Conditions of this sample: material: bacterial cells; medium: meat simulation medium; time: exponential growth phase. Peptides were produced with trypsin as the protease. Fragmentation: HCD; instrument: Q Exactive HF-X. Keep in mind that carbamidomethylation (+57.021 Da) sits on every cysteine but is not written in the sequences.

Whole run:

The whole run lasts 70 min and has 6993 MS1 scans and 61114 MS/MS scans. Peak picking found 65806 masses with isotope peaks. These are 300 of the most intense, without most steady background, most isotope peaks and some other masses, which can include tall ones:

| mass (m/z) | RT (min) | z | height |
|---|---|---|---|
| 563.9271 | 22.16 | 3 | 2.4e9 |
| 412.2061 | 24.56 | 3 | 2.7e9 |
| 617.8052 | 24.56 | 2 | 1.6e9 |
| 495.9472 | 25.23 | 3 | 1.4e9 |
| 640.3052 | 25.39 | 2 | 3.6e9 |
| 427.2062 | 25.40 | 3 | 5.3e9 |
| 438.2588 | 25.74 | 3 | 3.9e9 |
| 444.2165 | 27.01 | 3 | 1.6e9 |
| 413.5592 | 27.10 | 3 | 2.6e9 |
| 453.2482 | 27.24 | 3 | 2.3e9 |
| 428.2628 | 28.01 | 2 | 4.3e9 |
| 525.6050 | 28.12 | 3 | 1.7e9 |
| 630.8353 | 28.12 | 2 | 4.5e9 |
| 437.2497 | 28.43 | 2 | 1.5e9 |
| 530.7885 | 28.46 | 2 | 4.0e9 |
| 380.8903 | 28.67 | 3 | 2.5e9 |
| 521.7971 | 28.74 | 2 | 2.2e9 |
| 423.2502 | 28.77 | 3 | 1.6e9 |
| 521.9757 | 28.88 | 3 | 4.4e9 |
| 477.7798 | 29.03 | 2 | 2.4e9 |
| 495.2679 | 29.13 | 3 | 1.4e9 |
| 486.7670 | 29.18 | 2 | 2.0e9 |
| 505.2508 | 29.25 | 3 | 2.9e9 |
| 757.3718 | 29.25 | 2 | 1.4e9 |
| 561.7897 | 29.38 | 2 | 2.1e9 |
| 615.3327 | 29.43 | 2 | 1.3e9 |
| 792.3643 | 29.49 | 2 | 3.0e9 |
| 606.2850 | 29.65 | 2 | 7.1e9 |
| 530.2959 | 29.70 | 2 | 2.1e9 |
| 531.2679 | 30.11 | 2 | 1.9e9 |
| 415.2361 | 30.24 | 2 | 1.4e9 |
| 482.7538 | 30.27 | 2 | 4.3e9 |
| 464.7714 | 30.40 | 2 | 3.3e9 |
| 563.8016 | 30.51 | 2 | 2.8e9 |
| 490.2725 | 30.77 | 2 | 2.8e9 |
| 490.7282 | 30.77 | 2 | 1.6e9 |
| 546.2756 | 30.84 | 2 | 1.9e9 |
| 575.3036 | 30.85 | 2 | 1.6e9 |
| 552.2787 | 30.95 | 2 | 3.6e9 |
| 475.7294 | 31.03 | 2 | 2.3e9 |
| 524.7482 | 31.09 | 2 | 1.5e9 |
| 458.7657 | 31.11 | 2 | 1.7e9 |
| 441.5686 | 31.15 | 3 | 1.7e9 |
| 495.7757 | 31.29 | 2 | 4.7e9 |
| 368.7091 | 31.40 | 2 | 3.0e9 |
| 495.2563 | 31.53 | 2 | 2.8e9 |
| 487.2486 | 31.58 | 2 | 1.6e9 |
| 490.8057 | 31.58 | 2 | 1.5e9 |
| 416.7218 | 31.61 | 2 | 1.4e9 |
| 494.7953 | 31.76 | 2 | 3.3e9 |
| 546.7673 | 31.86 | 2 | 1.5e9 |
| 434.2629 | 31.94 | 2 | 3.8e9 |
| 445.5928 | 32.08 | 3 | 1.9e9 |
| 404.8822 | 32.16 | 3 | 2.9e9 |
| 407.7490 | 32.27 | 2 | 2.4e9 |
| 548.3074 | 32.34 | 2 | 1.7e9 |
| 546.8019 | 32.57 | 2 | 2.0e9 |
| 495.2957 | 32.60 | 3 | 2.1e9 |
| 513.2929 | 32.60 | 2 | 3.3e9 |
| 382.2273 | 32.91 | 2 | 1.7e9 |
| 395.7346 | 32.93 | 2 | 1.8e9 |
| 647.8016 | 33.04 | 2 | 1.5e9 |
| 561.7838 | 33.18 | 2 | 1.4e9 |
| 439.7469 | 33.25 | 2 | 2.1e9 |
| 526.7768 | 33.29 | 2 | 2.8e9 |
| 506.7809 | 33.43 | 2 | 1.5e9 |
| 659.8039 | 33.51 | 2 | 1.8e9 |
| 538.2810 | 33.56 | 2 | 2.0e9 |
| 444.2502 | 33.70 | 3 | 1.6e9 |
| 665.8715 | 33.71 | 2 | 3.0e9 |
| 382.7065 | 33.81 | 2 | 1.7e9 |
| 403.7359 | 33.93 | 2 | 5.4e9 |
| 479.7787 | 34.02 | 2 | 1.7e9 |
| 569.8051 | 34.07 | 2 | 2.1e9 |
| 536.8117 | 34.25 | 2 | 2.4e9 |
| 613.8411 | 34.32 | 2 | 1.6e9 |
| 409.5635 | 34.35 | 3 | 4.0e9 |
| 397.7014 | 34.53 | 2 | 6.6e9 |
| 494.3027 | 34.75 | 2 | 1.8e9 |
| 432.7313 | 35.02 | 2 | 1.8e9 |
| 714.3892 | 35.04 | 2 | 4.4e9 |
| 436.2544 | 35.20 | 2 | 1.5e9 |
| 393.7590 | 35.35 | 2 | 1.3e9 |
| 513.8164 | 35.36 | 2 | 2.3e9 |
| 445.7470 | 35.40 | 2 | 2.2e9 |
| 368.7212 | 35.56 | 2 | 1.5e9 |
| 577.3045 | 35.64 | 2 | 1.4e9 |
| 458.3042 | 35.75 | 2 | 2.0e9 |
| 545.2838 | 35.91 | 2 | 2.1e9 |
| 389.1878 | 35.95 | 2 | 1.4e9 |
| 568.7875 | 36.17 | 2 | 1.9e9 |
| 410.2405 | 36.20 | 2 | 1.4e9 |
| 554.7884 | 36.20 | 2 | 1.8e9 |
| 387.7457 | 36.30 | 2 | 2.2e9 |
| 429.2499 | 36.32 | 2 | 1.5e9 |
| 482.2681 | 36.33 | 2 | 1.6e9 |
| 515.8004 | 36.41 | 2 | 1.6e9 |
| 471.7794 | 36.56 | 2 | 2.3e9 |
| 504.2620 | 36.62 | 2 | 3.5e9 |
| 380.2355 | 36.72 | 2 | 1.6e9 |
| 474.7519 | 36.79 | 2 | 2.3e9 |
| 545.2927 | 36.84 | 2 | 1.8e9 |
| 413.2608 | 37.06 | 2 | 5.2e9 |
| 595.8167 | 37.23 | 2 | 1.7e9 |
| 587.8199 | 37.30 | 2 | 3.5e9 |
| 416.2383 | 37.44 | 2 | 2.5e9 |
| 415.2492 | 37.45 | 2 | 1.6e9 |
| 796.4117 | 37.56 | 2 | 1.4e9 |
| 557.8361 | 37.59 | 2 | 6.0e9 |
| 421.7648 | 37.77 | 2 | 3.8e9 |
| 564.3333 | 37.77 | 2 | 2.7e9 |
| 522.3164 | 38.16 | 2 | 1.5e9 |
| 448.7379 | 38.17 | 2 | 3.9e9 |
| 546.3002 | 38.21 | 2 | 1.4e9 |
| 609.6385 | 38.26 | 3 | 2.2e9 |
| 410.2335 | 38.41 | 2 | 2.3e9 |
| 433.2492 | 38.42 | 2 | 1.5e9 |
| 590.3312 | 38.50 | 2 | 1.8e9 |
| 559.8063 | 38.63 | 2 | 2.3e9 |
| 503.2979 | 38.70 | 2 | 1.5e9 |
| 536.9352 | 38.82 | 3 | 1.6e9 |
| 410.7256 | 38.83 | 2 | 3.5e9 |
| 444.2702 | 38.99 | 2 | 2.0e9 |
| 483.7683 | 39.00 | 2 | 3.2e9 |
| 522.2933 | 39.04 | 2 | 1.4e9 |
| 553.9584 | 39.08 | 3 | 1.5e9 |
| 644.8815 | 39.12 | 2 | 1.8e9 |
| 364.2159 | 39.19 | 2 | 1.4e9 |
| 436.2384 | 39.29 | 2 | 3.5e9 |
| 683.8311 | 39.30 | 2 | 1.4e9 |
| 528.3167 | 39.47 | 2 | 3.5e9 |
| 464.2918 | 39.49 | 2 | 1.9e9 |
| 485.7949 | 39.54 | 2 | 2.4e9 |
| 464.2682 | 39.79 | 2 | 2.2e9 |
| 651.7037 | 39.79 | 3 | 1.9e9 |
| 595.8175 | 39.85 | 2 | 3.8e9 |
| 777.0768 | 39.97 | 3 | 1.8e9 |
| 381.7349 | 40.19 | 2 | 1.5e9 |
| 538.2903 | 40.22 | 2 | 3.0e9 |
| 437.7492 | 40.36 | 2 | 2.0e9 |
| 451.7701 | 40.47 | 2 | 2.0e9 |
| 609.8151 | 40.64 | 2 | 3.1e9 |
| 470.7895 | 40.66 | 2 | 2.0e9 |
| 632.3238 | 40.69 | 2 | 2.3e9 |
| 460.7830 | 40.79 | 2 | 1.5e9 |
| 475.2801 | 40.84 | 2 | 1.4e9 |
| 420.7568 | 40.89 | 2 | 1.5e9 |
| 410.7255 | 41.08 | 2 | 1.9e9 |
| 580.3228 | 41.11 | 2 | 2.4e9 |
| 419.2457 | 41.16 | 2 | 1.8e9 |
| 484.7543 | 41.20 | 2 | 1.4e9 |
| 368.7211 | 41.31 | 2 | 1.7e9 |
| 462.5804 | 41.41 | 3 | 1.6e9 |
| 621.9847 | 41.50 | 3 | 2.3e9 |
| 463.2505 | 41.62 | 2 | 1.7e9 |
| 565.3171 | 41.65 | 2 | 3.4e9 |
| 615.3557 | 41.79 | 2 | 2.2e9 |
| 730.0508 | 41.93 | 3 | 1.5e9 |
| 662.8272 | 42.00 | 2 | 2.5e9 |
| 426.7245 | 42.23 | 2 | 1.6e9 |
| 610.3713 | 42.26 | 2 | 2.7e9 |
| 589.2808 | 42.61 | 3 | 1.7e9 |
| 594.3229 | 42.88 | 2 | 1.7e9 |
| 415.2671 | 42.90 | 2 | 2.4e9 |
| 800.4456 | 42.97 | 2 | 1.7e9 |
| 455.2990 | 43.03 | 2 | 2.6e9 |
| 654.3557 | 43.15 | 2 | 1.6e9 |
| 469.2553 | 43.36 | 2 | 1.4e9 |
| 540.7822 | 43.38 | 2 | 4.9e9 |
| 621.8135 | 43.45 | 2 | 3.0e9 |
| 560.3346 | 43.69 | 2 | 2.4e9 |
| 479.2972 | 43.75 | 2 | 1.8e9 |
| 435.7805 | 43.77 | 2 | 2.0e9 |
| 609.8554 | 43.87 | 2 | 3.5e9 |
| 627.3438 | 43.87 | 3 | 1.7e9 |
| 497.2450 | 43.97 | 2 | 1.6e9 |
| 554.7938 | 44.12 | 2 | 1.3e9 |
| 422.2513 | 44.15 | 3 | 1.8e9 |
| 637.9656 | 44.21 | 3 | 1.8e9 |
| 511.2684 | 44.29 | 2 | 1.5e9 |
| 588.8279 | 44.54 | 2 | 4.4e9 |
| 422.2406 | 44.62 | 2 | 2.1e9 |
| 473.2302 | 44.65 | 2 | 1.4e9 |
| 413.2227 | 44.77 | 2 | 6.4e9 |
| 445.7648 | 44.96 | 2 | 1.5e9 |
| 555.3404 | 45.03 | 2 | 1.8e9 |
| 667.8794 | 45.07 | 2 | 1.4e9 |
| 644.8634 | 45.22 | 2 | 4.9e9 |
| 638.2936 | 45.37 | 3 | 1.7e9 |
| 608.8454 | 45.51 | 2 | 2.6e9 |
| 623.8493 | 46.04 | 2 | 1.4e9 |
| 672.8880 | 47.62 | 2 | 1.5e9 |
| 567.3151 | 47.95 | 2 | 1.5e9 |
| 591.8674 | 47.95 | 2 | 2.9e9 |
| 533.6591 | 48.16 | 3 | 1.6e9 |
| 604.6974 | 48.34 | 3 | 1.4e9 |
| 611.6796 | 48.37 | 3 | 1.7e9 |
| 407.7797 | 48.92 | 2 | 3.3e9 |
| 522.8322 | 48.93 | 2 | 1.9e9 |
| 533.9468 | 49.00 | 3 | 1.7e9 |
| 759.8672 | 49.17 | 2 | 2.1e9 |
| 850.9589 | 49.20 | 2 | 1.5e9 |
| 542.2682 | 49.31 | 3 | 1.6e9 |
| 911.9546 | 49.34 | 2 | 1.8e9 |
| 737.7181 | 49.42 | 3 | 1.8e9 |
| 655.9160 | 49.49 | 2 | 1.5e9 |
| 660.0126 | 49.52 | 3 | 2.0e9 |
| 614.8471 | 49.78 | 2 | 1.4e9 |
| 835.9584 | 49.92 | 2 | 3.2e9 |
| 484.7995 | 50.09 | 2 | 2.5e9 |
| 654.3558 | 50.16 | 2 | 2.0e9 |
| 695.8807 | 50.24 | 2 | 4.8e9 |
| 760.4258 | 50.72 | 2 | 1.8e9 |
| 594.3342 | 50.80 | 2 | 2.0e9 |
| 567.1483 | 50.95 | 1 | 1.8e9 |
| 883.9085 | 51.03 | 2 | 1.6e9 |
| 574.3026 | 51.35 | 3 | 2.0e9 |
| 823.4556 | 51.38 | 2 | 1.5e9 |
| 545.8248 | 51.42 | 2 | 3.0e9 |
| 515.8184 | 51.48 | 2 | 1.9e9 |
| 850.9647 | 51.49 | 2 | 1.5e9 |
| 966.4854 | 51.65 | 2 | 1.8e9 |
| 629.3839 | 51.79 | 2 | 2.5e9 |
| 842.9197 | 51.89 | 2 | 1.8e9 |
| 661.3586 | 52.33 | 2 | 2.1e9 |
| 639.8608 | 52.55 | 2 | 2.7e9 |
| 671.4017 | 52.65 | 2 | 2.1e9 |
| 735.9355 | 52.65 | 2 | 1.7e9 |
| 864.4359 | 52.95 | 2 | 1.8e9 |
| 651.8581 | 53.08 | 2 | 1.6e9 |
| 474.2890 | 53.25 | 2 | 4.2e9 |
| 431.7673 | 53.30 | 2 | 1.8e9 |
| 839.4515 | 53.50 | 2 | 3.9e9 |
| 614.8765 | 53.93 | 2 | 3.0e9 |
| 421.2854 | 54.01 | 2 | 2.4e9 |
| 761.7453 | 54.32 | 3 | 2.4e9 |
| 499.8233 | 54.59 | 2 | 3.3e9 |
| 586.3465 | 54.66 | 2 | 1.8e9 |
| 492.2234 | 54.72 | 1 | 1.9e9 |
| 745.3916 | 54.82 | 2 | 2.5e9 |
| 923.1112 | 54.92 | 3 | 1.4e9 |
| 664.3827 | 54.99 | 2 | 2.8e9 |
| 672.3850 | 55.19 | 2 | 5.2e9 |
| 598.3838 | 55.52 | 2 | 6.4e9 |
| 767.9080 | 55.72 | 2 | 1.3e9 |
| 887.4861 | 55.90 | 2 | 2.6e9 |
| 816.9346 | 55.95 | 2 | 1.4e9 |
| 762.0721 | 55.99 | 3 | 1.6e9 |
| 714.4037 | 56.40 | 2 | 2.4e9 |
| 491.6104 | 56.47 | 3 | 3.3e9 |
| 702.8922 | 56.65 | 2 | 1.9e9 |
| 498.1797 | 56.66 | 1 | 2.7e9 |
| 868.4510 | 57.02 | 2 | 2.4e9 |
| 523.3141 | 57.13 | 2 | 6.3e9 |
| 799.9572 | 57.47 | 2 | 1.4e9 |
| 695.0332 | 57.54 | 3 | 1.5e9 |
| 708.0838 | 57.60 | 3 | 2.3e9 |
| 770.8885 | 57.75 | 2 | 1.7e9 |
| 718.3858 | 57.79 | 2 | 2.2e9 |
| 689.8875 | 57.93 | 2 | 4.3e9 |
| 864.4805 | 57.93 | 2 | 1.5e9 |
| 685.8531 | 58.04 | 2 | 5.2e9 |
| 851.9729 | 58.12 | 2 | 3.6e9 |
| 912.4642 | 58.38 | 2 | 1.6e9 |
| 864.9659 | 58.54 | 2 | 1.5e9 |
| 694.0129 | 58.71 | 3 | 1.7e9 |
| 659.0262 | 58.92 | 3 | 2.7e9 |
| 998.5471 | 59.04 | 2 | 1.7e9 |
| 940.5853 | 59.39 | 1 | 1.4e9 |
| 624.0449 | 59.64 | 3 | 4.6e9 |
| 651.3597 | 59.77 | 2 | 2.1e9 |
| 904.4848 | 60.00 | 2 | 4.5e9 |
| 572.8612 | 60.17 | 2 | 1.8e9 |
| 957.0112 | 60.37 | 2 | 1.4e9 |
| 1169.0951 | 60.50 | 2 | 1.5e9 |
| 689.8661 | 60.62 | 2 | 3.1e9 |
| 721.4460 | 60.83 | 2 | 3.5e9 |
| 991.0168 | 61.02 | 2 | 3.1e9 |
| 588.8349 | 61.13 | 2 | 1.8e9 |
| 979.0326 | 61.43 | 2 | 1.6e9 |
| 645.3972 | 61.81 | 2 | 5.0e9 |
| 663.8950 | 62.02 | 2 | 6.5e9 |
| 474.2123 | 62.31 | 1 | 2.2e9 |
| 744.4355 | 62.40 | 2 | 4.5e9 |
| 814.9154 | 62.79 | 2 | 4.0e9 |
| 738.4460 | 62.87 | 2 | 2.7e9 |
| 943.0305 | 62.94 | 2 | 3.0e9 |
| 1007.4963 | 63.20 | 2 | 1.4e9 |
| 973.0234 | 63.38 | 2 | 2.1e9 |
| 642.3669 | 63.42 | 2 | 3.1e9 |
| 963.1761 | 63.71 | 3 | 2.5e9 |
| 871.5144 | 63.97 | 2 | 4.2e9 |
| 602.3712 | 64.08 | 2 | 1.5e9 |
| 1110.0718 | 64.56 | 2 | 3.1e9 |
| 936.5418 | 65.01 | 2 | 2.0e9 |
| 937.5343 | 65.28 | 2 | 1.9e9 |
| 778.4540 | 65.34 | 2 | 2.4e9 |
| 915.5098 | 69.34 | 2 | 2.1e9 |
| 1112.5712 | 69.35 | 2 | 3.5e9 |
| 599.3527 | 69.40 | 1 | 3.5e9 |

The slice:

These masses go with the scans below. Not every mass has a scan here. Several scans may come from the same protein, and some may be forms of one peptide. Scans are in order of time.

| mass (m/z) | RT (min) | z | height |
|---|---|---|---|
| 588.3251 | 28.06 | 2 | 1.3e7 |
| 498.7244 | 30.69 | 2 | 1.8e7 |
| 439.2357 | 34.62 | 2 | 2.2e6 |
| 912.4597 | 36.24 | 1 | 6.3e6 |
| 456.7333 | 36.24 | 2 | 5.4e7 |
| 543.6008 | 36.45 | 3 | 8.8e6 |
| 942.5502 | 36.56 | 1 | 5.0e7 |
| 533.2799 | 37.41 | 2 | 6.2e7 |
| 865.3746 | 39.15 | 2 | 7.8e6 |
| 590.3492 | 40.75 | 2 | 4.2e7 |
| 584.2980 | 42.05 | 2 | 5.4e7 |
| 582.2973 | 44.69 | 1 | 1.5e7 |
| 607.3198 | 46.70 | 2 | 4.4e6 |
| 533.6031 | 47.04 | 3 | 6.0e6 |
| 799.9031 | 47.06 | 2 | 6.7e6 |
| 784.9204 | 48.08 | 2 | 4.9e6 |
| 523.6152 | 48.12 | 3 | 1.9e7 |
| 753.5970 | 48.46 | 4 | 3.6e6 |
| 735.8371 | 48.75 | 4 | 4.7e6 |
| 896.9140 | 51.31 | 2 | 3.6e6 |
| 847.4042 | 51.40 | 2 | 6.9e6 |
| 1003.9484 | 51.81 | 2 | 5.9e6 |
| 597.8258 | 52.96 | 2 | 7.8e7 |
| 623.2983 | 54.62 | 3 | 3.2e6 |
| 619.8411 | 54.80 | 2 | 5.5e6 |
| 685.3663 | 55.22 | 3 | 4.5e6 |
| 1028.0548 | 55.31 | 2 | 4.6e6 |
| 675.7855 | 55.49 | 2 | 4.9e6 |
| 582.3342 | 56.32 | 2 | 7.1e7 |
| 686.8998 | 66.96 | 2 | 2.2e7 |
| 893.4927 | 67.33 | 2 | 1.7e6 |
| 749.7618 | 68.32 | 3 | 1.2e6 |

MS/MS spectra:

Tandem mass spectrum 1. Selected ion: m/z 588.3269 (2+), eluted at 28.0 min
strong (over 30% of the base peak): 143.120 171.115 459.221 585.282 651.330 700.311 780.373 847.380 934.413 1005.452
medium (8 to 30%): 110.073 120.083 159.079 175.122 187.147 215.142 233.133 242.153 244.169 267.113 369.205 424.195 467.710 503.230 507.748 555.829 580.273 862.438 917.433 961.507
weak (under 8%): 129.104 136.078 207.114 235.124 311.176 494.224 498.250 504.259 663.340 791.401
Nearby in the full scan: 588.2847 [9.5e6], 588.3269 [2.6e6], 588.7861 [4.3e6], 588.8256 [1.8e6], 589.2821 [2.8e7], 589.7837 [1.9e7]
Proposed sequence: TLVAQSEATQK
Confidence: very likely, 90%
Alternative assignments: n/a
Ion assignments: 187.147: a2 | 215.142: b2 | 862.438: y8 | 961.507: y9 | 129.104: y1-H2O | 663.340: y6 | 791.401: y7
Likely also present: AVASFDSEGHR, 2+, precursor 588.28. Ions: 171.115: b2 | 175.122: y1 | 242.153: b3 | 369.205: y3 | 498.250: y4 | 585.282: y5 | 700.311: y6 | 847.380: y7 | 934.413: y8 | 1005.452: y9

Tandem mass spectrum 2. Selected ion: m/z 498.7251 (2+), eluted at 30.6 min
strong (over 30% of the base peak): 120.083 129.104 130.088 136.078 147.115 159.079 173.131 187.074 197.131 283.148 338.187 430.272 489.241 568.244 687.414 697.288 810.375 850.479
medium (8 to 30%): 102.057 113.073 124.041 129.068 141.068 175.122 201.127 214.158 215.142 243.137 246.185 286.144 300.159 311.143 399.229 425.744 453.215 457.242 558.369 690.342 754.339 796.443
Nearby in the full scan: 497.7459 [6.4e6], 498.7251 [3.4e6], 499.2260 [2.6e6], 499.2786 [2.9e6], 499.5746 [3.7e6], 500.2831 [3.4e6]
Proposed sequence: GEIEDDYR
Confidence: near certain, 99%
Alternative assignments: n/a
Ion assignments: 338.187: y2 | 697.288: y5 | 136.078: immonium Y | 187.074: b2 | 159.079: a2 | 810.375: y6 | 568.244: y4 | 175.122: y1 | 453.215: y3 | 300.159: b3 | 102.057: immonium E

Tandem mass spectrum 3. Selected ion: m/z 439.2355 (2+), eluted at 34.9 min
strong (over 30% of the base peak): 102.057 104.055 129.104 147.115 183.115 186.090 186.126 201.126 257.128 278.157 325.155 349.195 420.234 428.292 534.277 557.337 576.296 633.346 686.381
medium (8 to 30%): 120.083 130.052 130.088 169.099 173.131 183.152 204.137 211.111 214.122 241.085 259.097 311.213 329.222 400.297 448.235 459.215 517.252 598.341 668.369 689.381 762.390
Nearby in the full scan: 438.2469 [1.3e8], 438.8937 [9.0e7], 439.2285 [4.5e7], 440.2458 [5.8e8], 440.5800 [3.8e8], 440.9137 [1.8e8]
Proposed sequence: TSIQWSR
Confidence: very likely, 90%
Alternative assignments: n/a
Ion assignments: 576.296: y4 | 448.235: y3 | 689.381: y5

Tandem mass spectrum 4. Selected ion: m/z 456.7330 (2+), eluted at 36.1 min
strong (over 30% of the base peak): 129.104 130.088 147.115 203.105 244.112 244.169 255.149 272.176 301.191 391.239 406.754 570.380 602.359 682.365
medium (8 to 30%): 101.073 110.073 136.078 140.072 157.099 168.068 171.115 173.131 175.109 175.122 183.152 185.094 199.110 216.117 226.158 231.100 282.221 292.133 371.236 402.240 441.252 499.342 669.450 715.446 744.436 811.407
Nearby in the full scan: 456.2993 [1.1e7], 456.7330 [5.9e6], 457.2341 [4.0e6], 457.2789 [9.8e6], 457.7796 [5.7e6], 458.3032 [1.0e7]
Proposed sequence: TEYQFPK
Confidence: near certain, 99%
Alternative assignments: n/a
Ion assignments: 244.169: y2 | 203.105: a2 | 682.365: y5 | 130.088: y1-NH3 | 129.104: y1-H2O | 147.115: y1 | 391.239: y3 | 231.100: b2 | 136.078: immonium Y | 101.073: immonium Q | 226.158: y2-H2O | 811.407: y6
Likely also present: TPISITPGK, 2+, precursor 457.28. Ions: 199.110: b2 | 301.191: y3 | 402.240: y4 | 602.359: y6 | 715.446: y7

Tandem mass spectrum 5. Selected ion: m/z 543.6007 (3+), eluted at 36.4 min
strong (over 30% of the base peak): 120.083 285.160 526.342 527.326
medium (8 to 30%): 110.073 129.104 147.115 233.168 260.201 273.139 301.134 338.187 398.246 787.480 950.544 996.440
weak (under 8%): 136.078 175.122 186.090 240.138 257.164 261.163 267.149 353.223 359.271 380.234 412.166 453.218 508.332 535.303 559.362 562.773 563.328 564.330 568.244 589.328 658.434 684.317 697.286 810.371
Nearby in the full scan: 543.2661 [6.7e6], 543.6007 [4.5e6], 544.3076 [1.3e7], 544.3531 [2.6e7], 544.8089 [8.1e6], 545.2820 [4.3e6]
Proposed sequence: FINEKGEIEDDYR isolated at M+1
Confidence: near certain, 99%
Alternative assignments: n/a
Ion assignments: 120.083: immonium F | 233.168: a2 | 338.187: y2 | 996.440: y8 | 684.317: y11++ | 697.286: y5 | 175.122: y1 | 136.078: immonium Y | 562.773: y9++ | 568.244: y4 | 810.371: y6 | 261.163: b2 | 453.218: y3

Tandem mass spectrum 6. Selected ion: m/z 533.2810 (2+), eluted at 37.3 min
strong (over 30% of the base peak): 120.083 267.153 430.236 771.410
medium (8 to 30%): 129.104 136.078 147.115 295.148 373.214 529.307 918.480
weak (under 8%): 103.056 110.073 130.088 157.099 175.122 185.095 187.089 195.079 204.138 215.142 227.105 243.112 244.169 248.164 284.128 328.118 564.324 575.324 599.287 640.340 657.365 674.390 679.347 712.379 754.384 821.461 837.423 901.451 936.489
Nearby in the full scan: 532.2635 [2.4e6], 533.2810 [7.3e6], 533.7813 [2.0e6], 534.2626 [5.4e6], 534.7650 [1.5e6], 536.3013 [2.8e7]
Proposed sequence: FFNQVGPEK
Confidence: near certain, 99%
Alternative assignments: n/a
Ion assignments: 120.083: immonium F | 267.153: a2 | 771.410: y7 | 430.236: y4 | 129.104: y1-H2O | 373.214: y3 | 529.307: y5 | 147.115: y1 | 918.480: y8 | 295.148: b2 | 657.365: y6 | 754.384: y7-NH3 | 130.088: y1-NH3 | 243.112: internal NQ | 640.340: y6-NH3 | 227.105: internal PE | 284.128: internal GPE | 157.099: internal VG | 901.451: y8-NH3

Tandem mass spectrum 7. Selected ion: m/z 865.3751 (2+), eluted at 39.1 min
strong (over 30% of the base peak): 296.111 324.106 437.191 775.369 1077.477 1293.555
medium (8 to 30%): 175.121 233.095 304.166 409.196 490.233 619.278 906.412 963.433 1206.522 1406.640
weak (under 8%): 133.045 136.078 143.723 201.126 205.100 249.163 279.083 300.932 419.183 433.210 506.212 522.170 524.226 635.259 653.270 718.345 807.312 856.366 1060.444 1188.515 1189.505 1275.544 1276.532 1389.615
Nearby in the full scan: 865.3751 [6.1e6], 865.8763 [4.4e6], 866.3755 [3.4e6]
Proposed sequence: CYISENGMGVEGEER
Confidence: near certain, 99%
Alternative assignments: n/a
Ion assignments: 324.106: b2 | 296.111: a2 | 1293.555: y12 | 437.191: b3 | 775.369: y7 | 1077.477: y10 | 963.433: y9 | 1406.640: y13 | 490.233: y4 | 619.278: y5 | 1206.522: y11 | 304.166: y2 | 409.196: a3 | 175.121: y1 | 906.412: y8 | 1276.532: y12-NH3 | 133.045: a1 | 718.345: y6 | 524.226: b4 | 506.212: b4-H2O | 136.078: immonium Y | 807.312: b7-NH3 | 1275.544: y12-H2O | 856.366: prec-H2O++ | 201.126: internal IS | 1189.505: y11-NH3 | 1389.615: y13-NH3 | 635.259: b5-H2O | 1060.444: y10-NH3 | 1188.515: y11-H2O | 433.210: y3 | 653.270: b5 | 419.183: b3-H2O

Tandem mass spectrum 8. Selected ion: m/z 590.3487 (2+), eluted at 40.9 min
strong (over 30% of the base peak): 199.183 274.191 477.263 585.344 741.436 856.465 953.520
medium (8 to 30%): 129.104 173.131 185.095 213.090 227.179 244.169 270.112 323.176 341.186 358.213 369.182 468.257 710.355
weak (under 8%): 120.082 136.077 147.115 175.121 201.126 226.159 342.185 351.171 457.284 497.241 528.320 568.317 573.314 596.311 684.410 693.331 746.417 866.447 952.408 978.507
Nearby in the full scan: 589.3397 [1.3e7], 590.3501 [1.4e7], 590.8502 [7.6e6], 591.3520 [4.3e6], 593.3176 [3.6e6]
Proposed sequence: LIPDGVGAVNPK
Confidence: near certain, 99%
Alternative assignments: n/a
Ion assignments: 477.263: y10++ | 199.183: a2 | 585.344: y6 | 953.520: y10 | 741.436: y8 | 856.465: y9 | 213.090: internal PD | 341.186: y3-NH3 | 270.112: internal PDG | 244.169: y2 | 227.179: b2 | 369.182: internal PDGV | 185.095: internal PD-CO | 358.213: y3 | 129.104: y1-H2O | 468.257: y10-H2O++ | 457.284: y4 | 684.410: y7 | 147.115: y1 | 528.320: y5 | 497.241: internal PDGVGA | 342.185: internal GAVN | 226.159: y2-H2O | 568.317: y6-NH3

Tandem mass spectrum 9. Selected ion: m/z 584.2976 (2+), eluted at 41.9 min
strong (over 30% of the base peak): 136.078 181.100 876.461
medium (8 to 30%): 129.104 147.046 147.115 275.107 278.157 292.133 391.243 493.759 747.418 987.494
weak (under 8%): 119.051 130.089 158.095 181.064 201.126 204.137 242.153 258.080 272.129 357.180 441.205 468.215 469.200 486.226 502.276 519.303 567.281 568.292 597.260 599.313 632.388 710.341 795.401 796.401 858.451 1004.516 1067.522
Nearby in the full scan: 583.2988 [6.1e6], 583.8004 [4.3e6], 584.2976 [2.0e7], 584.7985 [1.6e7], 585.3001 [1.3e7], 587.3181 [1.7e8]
Proposed sequence: YQEDIQLMK
Confidence: near certain, 99%
Alternative assignments: n/a
Ion assignments: 136.078: immonium Y | 876.461: y7 | 292.133: b2 | 987.494: y8-NH3 | 147.115: y1 | 391.243: y3 | 747.418: y6 | 493.759: y8-H2O++ | 278.157: y2 | 275.107: b2-NH3 | 129.104: y1-H2O | 632.388: y5 | 519.303: y4 | 486.226: internal QEDI | 130.089: y1-NH3 | 1004.516: y8 | 858.451: y7-H2O | 242.153: internal IQ | 357.180: internal DIQ | 502.276: y4-NH3

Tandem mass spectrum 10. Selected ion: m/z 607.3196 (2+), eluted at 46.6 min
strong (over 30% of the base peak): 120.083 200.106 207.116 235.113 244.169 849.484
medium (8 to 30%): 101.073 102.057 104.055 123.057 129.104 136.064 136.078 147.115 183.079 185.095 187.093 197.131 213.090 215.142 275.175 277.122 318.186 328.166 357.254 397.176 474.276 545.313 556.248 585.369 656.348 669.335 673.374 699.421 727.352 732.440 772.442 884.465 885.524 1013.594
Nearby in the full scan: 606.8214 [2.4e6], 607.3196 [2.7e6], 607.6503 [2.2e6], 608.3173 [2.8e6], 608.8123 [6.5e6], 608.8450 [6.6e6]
Proposed sequence: ETVDAYVAFAK
Confidence: toss-up, 60%
Alternative assignments: something unlisted, toss-up, 40%
Ion assignments: 120.083: immonium F | 147.115: y1 | 884.465: y8 | 102.057: a1 | 213.090: b2-H2O | 136.078: immonium Y

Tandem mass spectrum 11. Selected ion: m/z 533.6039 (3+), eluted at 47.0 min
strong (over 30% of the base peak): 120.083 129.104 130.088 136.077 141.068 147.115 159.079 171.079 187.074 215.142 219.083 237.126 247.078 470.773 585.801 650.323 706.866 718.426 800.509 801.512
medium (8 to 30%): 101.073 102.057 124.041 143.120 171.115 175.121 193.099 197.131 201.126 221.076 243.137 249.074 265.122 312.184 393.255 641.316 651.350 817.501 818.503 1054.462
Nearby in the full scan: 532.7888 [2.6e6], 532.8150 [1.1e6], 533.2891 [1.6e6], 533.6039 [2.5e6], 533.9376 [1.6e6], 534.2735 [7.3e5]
Proposed sequence: GEIEDDYRIDFVK
Confidence: near certain, 99%
Alternative assignments: n/a
Ion assignments: 650.323: y10++ | 159.079: a2 | 706.866: y11++ | 147.115: y1 | 187.074: b2 | 120.083: immonium F | 129.104: y1-H2O | 130.088: y1-NH3 | 470.773: y7++ | 136.077: immonium Y | 585.801: y9++ | 215.142: internal EI-CO | 102.057: immonium E | 393.255: y3 | 197.131: y3++ | 641.316: y10-H2O++ | 243.137: internal EI

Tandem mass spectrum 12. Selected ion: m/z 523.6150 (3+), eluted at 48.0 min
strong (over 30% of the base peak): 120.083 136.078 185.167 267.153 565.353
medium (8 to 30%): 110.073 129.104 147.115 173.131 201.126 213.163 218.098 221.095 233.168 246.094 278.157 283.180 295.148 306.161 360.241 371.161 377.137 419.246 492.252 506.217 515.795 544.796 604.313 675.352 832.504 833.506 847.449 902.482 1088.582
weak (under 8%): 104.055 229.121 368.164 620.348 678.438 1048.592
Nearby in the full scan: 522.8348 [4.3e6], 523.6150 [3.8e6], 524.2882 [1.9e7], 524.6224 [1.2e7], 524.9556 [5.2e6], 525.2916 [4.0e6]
Proposed sequence: YGFISVNLAEDGKR
Confidence: near certain, 99%
Alternative assignments: n/a
Ion assignments: 120.083: immonium F | 136.078: immonium Y | 675.352: y6 | 902.482: y8 | 544.796: y10++ | 221.095: b2 | 604.313: y5 | 1088.582: y10 | 360.241: y3 | 368.164: b3

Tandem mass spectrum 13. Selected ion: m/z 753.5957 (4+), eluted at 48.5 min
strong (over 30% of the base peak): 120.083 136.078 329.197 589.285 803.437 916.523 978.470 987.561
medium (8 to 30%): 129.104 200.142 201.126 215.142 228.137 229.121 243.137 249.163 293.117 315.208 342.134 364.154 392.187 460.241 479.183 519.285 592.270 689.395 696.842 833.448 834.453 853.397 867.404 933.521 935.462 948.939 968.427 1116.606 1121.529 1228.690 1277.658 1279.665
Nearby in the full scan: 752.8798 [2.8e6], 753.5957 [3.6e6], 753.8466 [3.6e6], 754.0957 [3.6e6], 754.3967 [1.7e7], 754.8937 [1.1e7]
Proposed sequence: AKETPIDHTNGPMPEDYFDTYEMPGR
Confidence: very likely, 90%
Alternative assignments: n/a
Ion assignments: 136.078: immonium Y | 589.285: y5 | 120.083: immonium F | 329.197: y3 | 200.142: b2 | 460.241: y4 | 867.404: b16++ | 696.842: b13++ | 968.427: y8 | 364.154: internal FDT | 342.134: internal PED | 948.939: b17++ | 853.397: y7

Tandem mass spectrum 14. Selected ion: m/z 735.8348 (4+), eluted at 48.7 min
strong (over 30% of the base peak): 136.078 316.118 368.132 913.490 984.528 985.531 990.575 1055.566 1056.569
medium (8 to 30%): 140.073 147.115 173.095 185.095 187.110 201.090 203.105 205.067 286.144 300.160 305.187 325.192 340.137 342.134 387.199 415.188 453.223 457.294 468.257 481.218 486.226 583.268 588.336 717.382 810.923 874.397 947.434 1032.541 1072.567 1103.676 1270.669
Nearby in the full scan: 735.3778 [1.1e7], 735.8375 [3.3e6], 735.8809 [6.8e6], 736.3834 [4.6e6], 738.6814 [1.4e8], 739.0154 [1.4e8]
Proposed sequence: ETPIDHTNGPMPEDYFDTYEMPGRK
Confidence: toss-up, 60%
Alternative assignments: something unlisted, toss-up, 40%
Ion assignments: 136.078: immonium Y | 874.397: y14++ | 457.294: y4 | 300.160: a3 | 947.434: b9-H2O | 203.105: a2 | 583.268: y14+++ | 588.336: y5 | 717.382: y6 | 147.115: y1
Likely also present: AEDVAAGFQIYASK, 2+, precursor 735.38. Ions: 201.090: b2 | 305.187: y3 | 316.118: b3 | 415.188: b4 | 486.226: b5 | 913.490: y8 | 984.528: y9 | 1055.566: y10

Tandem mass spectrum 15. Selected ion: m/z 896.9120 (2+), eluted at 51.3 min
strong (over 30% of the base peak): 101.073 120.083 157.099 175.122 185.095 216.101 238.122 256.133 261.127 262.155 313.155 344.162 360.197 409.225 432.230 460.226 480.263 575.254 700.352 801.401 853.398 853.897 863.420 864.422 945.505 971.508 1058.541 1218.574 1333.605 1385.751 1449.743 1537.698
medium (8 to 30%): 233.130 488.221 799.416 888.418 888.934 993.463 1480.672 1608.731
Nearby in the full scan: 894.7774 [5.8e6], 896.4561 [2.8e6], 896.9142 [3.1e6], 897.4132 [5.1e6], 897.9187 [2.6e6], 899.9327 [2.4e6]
Proposed sequence: SPAGFDCSGLTGYAFSR
Confidence: near certain, 99%
Alternative assignments: n/a
Ion assignments: 185.095: b2 | 1333.605: y12 | 157.099: a2 | 801.401: y7 | 1218.574: y11 | 256.133: b3 | 700.352: y6 | 1058.541: y10 | 313.155: b4 | 971.508: y9 | 1537.698: y14 | 432.230: a5 | 480.263: y4 | 853.897: y16++ 13C | 575.254: b6 | 238.122: b3-H2O | 460.226: b5 | 853.398: y16++ | 175.122: y1 | 409.225: y3 | 262.155: y2 | 120.083: immonium F | 1608.731: y15 | 1480.672: y13 | 488.221: internal PAGFD

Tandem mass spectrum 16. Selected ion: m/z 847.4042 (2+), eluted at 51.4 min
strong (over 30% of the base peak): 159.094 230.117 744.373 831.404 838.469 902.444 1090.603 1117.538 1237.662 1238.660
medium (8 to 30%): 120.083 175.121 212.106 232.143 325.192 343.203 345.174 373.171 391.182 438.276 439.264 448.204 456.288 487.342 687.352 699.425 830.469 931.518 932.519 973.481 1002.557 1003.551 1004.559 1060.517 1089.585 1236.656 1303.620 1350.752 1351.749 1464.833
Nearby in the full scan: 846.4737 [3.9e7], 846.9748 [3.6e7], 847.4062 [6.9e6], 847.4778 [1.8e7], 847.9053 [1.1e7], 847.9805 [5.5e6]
Proposed sequence: GFWWGSAASGPQTEGR
Confidence: near certain, 99%
Alternative assignments: n/a
Ion assignments: 159.094: immonium W | 1117.538: y12 | 831.404: y8 | 902.444: y9 | 744.373: y7 | 391.182: b3 | 1060.517: y11 | 1303.620: y13 | 973.481: y10 | 175.121: y1 | 687.352: y6 | 232.143: y2 | 373.171: b3-H2O | 120.083: immonium F
Likely also present: QTLLFSATMPDAIKR, 2+, precursor 846.48. Ions: 230.117: b2 | 343.203: b3 | 456.288: b4 | 487.342: y4 | 699.425: y6 | 830.469: y7 | 931.518: y8 | 1002.557: y9 | 1089.585: y10 | 1236.656: y11

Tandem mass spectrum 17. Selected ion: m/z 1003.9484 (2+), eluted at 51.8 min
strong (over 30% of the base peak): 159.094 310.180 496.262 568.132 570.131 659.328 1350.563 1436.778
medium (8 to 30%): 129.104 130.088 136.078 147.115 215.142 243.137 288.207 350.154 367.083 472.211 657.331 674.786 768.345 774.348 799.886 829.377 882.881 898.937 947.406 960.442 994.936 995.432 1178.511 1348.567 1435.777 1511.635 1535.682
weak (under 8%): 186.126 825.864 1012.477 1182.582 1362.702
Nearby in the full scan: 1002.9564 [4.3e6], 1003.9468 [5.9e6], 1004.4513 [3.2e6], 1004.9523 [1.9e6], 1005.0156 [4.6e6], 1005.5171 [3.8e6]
Proposed sequence: IENDGKGDSMWDYWYK
Confidence: near certain, 99%
Alternative assignments: n/a
Ion assignments: 310.180: y2 | 1350.563: y10 | 159.094: immonium W | 659.328: y4 | 496.262: y3 | 882.881: y14++ | 243.137: b2 | 129.104: y1-H2O | 147.115: y1 | 136.078: immonium Y | 1348.567: b12 | 215.142: a2 | 995.432: prec-NH3++ | 472.211: b4 | 947.406: y15++ | 1178.511: y8 | 768.345: y12++ | 960.442: y6 | 1511.635: b13 | 657.331: b6 | 1535.682: y12 | 994.936: prec-H2O++ | 829.377: b8 | 130.088: y1-NH3 | 674.786: b12++ | 350.154: internal YW | 186.126: internal GK | 825.864: y13++

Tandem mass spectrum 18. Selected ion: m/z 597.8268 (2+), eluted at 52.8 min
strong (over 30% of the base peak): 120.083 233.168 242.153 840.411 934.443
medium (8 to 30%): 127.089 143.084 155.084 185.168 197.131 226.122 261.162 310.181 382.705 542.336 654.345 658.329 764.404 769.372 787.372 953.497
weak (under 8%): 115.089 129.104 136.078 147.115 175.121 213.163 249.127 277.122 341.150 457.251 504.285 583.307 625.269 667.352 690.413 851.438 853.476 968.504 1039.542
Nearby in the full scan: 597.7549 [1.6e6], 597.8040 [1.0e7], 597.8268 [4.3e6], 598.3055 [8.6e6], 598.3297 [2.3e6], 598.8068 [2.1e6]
Proposed sequence: AAVIADAFFNR
Confidence: near certain, 99%
Alternative assignments: n/a
Ion assignments: 120.083: immonium F | 840.411: y7 | 242.153: b3 | 953.497: y8 | 769.372: y6 | 654.345: y5 | 143.084: b2 | 583.307: y4 | 175.121: y1 | 115.089: a2
Likely also present: FIFESNFYK, 2+, precursor 597.80. Ions: 147.115: y1 | 261.162: b2 | 310.181: y2 | 457.251: y3 | 658.329: y5 | 787.372: y6 | 934.443: y7

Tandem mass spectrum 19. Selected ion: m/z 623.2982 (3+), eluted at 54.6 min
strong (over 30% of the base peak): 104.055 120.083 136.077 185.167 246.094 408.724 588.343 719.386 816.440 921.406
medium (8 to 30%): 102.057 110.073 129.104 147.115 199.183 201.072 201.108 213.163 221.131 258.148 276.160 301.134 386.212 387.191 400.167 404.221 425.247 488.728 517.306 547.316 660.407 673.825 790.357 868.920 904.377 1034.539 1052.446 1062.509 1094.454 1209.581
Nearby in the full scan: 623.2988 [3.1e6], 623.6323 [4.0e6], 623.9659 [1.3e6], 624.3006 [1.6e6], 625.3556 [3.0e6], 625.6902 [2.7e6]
Proposed sequence: MNLYHFDMPMALQEK
Confidence: near certain, 99%
Alternative assignments: n/a
Ion assignments: 104.055: immonium M | 816.440: y7 | 588.343: y5 | 921.406: b7 | 719.386: y6 | 408.724: y7++ | 136.077: immonium Y | 246.094: b2 | 120.083: immonium F | 110.073: immonium H | 147.115: y1 | 1052.446: b8 | 517.306: y4 | 129.104: y1-H2O | 673.825: y11++ | 404.221: y3 | 400.167: internal HFD | 102.057: immonium E | 1209.581: y10 | 276.160: y2 | 258.148: y2-H2O | 387.191: y3-NH3 | 868.920: y14++ | 904.377: b7-NH3 | 301.134: internal YH | 1062.509: y9 | 386.212: y3-H2O

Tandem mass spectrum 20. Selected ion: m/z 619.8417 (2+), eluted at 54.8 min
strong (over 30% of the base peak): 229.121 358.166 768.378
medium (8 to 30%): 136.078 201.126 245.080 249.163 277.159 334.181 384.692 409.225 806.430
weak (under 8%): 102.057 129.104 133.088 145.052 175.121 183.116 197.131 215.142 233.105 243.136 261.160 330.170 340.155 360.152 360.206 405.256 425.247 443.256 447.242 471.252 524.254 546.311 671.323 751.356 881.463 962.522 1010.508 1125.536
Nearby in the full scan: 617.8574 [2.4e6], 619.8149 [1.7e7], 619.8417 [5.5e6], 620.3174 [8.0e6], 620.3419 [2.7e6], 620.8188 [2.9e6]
Proposed sequence: YLGVPYVWGGK
Confidence: near certain, 99%
Alternative assignments: n/a
Ion assignments: 806.430: y7 | 249.163: a2 | 136.078: immonium Y | 334.181: b3 | 277.159: b2 | 447.242: y4 | 962.522: y9 | 129.104: y1-H2O | 546.311: y5 | 261.160: y3
Likely also present: IDEIPFDFSR, 2+, precursor 619.82. Ions: 175.121: y1 | 229.121: b2 | 358.166: b3 | 409.225: y3 | 471.252: b4 | 524.254: y4 | 671.323: y5 | 768.378: y6 | 881.463: y7 | 1010.508: y8 | 1125.536: y9

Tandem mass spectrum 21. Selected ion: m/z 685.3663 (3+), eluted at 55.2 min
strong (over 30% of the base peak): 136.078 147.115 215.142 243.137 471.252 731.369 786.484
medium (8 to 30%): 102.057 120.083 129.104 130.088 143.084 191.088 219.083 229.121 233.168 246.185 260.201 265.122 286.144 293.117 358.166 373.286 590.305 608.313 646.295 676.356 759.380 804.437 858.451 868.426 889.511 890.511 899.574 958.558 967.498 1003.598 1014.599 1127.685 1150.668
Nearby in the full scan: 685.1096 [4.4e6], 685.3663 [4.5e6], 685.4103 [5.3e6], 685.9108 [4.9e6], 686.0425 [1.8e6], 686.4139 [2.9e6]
Proposed sequence: EIDHLPVYEEEDLVIIK
Confidence: very likely, 90%
Alternative assignments: n/a
Ion assignments: 243.137: b2 | 215.142: a2 | 136.078: immonium Y | 147.115: y1 | 129.104: y1-H2O | 102.057: a1 | 608.313: b5 | 130.088: y1-NH3 | 804.437: b7 | 967.498: b8 | 358.166: b3 | 260.201: y2 | 590.305: b5-H2O | 373.286: y3 | 958.558: y8

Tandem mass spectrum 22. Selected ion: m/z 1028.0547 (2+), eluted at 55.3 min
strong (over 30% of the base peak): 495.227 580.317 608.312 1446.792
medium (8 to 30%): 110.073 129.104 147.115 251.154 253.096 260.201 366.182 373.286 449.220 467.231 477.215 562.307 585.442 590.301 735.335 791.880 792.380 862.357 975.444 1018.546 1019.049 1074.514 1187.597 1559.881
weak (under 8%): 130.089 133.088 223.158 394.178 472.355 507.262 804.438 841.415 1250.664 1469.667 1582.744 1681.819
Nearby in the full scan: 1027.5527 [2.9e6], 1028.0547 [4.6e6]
Proposed sequence: EIDHLPVYEEEDLVIIK isolated at M+1
Confidence: near certain, 99%
Alternative assignments: n/a
Ion assignments: 608.312: b5 | 1446.792: y12 | 495.227: b4 | 580.317: a5 | 477.215: b4-H2O | 1019.049: prec-NH3++ | 467.231: a4 | 260.201: y2 | 373.286: y3 | 590.301: b5-H2O | 147.115: y1 | 735.335: b12++ | 1018.546: prec-H2O++ | 110.073: immonium H | 366.182: internal IDH | 585.442: y5 | 251.154: internal HL | 792.380: b13++ 13C | 129.104: y1-H2O | 791.880: b13++ | 1559.881: y13 | 253.096: internal DH | 1469.667: b12 | 1681.819: b14 | 804.438: b7 | 1250.664: y10 | 472.355: y4 | 130.089: y1-NH3 | 1582.744: b13 | 841.415: b14++ | 223.158: internal HL-CO

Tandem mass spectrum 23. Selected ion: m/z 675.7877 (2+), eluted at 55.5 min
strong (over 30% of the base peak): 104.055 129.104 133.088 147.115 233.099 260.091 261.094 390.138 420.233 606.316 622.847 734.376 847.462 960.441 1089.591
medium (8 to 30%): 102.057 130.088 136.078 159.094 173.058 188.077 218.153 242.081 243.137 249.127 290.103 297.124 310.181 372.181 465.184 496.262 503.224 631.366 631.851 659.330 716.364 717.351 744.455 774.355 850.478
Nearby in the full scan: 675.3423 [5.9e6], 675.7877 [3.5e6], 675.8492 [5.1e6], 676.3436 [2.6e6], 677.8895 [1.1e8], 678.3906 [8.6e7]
Relative to scan 17, this peptide measures about 656.32 Da lighter. Recurring here: scan 17's y1, y2, y3, y4 and y6. Moved by the same mass: that scan's b8 to 173.058 (b2 here).
Proposed sequence: GDSMWDYWYK
Confidence: near certain, 99%
Alternative assignments: n/a
Ion assignments: 104.055: immonium M | 147.115: y1 | 960.441: y6 | 260.091: b3 | 129.104: y1-H2O | 310.181: y2 | 159.094: immonium W | 130.088: y1-NH3 | 774.355: y5 | 659.330: y4 | 136.078: immonium Y | 465.184: internal WDY | 496.262: y3 | 242.081: b3-H2O | 173.058: b2

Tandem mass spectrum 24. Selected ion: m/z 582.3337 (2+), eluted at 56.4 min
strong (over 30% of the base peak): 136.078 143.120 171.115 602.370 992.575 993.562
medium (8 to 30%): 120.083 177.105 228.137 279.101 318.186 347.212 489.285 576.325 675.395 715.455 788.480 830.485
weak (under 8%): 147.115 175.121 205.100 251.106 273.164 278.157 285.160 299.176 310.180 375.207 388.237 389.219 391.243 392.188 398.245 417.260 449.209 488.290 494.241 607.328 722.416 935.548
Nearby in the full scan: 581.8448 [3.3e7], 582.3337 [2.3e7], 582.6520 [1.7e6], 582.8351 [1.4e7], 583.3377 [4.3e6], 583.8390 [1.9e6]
Proposed sequence: GIYDILTNVR
Confidence: near certain, 99%
Alternative assignments: n/a
Ion assignments: 143.120: a2 | 602.370: y5 | 171.115: b2 | 136.078: immonium Y | 489.285: y4 | 830.485: y7 | 715.455: y6 | 279.101: internal YD | 449.209: b4 | 388.237: y3 | 392.188: internal IYD | 175.121: y1 | 251.106: internal YD-CO
Likely also present: AVGFLVGQIMK, 2+, precursor 581.85. Ions: 147.115: y1 | 228.137: b3 | 278.157: y2 | 375.207: b4 | 391.243: y3 | 488.290: b5 | 576.325: y5 | 675.395: y6 | 788.480: y7 | 935.548: y8 | 992.575: y9

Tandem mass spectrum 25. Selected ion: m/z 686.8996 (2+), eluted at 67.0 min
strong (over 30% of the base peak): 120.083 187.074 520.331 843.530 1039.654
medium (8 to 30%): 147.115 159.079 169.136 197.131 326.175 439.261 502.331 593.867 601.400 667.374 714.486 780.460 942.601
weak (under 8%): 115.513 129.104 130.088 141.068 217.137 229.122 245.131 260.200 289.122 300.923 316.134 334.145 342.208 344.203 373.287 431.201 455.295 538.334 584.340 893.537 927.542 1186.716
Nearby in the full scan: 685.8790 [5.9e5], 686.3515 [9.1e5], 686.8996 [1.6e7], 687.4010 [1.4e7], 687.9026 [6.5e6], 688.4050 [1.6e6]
Proposed sequence: GEFPVELVELLK
Confidence: near certain, 99%
Alternative assignments: n/a
Ion assignments: 120.083: immonium F | 520.331: y9++ | 1039.654: y9 | 843.530: y7 | 187.074: b2 | 169.136: internal PV-CO | 593.867: y10++ | 942.601: y8 | 197.131: internal PV | 159.079: a2 | 714.486: y6 | 326.175: internal PVE | 601.400: y5 | 502.331: y4 | 439.261: internal PVEL | 667.374: internal PVELVE | 147.115: y1 | 334.145: b3 | 217.137: internal FP-CO | 373.287: y3 | 260.200: y2 | 538.334: internal PVELV | 1186.716: y10 | 130.088: y1-NH3 | 245.131: internal FP | 129.104: y1-H2O | 455.295: internal LVEL | 342.208: internal VEL | 431.201: b4 | 344.203: internal FPV | 229.122: internal VE | 316.134: b3-H2O

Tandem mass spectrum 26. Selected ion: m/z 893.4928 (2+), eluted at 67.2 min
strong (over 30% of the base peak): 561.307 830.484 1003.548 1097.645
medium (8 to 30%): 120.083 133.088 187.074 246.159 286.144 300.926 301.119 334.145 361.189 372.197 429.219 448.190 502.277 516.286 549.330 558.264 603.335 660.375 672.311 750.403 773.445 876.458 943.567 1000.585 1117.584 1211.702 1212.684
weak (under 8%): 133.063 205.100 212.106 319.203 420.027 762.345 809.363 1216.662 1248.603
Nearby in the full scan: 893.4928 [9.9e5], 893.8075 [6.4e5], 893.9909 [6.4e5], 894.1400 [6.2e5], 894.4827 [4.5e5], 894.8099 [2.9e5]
Proposed sequence: unassigned

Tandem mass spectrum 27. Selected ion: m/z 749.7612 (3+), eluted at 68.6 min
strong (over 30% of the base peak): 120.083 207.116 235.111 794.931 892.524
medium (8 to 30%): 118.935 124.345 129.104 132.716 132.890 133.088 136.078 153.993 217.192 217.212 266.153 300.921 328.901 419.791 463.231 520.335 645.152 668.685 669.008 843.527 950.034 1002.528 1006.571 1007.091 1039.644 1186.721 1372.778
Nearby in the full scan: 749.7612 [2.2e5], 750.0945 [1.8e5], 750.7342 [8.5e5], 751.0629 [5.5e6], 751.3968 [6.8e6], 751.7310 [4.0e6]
Proposed sequence: SFLDPSVKGEFPVELVELLK isolated at M+1
Confidence: very likely, 90%
Alternative assignments: n/a
Ion assignments: 207.116: a2 | 235.111: b2 | 120.083: immonium F | 892.524: y16++ | 129.104: y1-H2O | 1039.644: y9 | 843.527: y7 | 950.034: y17++ | 1006.571: y18++ | 520.335: y9++ | 1372.778: y12 | 463.231: b4 | 1186.721: y10

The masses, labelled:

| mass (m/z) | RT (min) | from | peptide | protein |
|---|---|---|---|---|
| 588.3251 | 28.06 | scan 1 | TLVAQSEATQK | Secreted cell wall DL-endopeptidase (A0A2R8A3L5) |
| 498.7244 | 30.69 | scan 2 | GEIEDDYR | Glycoside hydrolase family 1 protein (A0AAW8R6G2) |
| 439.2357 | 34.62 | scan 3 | TSIQWSR | Glycoside hydrolase family 1 protein (A0AAW8R6G2) |
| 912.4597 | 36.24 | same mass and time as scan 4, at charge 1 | TEYQFPK | Glycoside hydrolase family 1 protein (A0AAW8R6G2) |
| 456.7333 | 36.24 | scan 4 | TEYQFPK | Glycoside hydrolase family 1 protein (A0AAW8R6G2) |
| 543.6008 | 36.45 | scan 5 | FINEKGEIEDDYR isolated at M+1 | Glycoside hydrolase family 1 protein (A0AAW8R6G2) |
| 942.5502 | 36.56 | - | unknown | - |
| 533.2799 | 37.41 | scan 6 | FFNQVGPEK | Glycoside hydrolase family 1 protein (A0AAW8R6G2) |
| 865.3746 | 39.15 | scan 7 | CYISENGMGVEGEER | Glycoside hydrolase family 1 protein (A0AAW8R6G2) |
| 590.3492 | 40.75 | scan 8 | LIPDGVGAVNPK | Glycoside hydrolase family 1 protein (A0AAW8R6G2) |
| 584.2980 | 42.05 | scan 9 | YQEDIQLMK | Glycoside hydrolase family 1 protein (A0AAW8R6G2) |
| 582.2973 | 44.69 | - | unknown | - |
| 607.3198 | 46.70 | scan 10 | ETVDAYVAFAK (uncertain) | a variant or close relative of Glycoside hydrolase family 1 protein (A0AAW8R6G2), if the peptide is right |
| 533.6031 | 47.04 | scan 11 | GEIEDDYRIDFVK | Glycoside hydrolase family 1 protein (A0AAW8R6G2) |
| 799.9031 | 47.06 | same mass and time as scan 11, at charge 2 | GEIEDDYRIDFVK | Glycoside hydrolase family 1 protein (A0AAW8R6G2) |
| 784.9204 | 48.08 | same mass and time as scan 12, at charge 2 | YGFISVNLAEDGKR | Glycoside hydrolase family 1 protein (A0AAW8R6G2) |
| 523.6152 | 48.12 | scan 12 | YGFISVNLAEDGKR | Glycoside hydrolase family 1 protein (A0AAW8R6G2) |
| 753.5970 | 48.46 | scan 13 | AKETPIDHTNGPMPEDYFDTYEMPGR | Glycoside hydrolase family 1 protein (A0AAW8R6G2) |
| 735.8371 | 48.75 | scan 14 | ETPIDHTNGPMPEDYFDTYEMPGRK (uncertain) | Glycoside hydrolase family 1 protein (A0AAW8R6G2), if the peptide is right |
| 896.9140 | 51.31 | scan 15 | SPAGFDCSGLTGYAFSR | Secreted cell wall DL-endopeptidase (A0A2R8A3L5) |
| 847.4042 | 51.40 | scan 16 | GFWWGSAASGPQTEGR | Glycoside hydrolase family 1 protein (A0AAW8R6G2) |
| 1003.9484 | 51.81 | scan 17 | IENDGKGDSMWDYWYK | Glycoside hydrolase family 1 protein (A0AAW8R6G2) |
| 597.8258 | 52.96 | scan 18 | AAVIADAFFNR | Glycoside hydrolase family 1 protein (A0AAW8R6G2) |
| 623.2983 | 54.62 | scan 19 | MNLYHFDMPMALQEK | Glycoside hydrolase family 1 protein (A0AAW8R6G2) |
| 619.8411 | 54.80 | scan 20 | YLGVPYVWGGK | Secreted cell wall DL-endopeptidase (A0A2R8A3L5) |
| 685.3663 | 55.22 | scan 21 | EIDHLPVYEEEDLVIIK | Glycoside hydrolase family 1 protein (A0AAW8R6G2) |
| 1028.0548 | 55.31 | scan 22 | EIDHLPVYEEEDLVIIK isolated at M+1 | Glycoside hydrolase family 1 protein (A0AAW8R6G2) |
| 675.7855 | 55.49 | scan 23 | GDSMWDYWYK | Glycoside hydrolase family 1 protein (A0AAW8R6G2) |
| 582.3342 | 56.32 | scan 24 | GIYDILTNVR | Glycoside hydrolase family 1 protein (A0AAW8R6G2) |
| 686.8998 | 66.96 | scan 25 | GEFPVELVELLK | Glycoside hydrolase family 1 protein (A0AAW8R6G2) |
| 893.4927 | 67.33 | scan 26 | unknown | - |
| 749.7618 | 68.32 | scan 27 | SFLDPSVKGEFPVELVELLK isolated at M+1 | Glycoside hydrolase family 1 protein (A0AAW8R6G2) |

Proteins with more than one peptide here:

- Scans 1, 15 and 20: 3 peptides of Secreted cell wall DL-endopeptidase (CKN69_04625, A0A2R8A3L5). These scans cover residues 71-81 and 291-318 of its 397 residues.
- Scans 2, 3, 4, 5, 6, 7, 8, 9, 11, 12, 13, 16, 17, 18, 19, 21, 22, 23, 24, 25 and 27: 20 peptides of Glycoside hydrolase family 1 protein (MX635_02910, A0AAW8R6G2). These scans cover residues 5-43, 49-57, 65-73, 82-100, 121-135, 243-290, 309-334, 348-357, 365-397 and 435-448 of its 468 residues. Scans 10 and 14 may belong here too.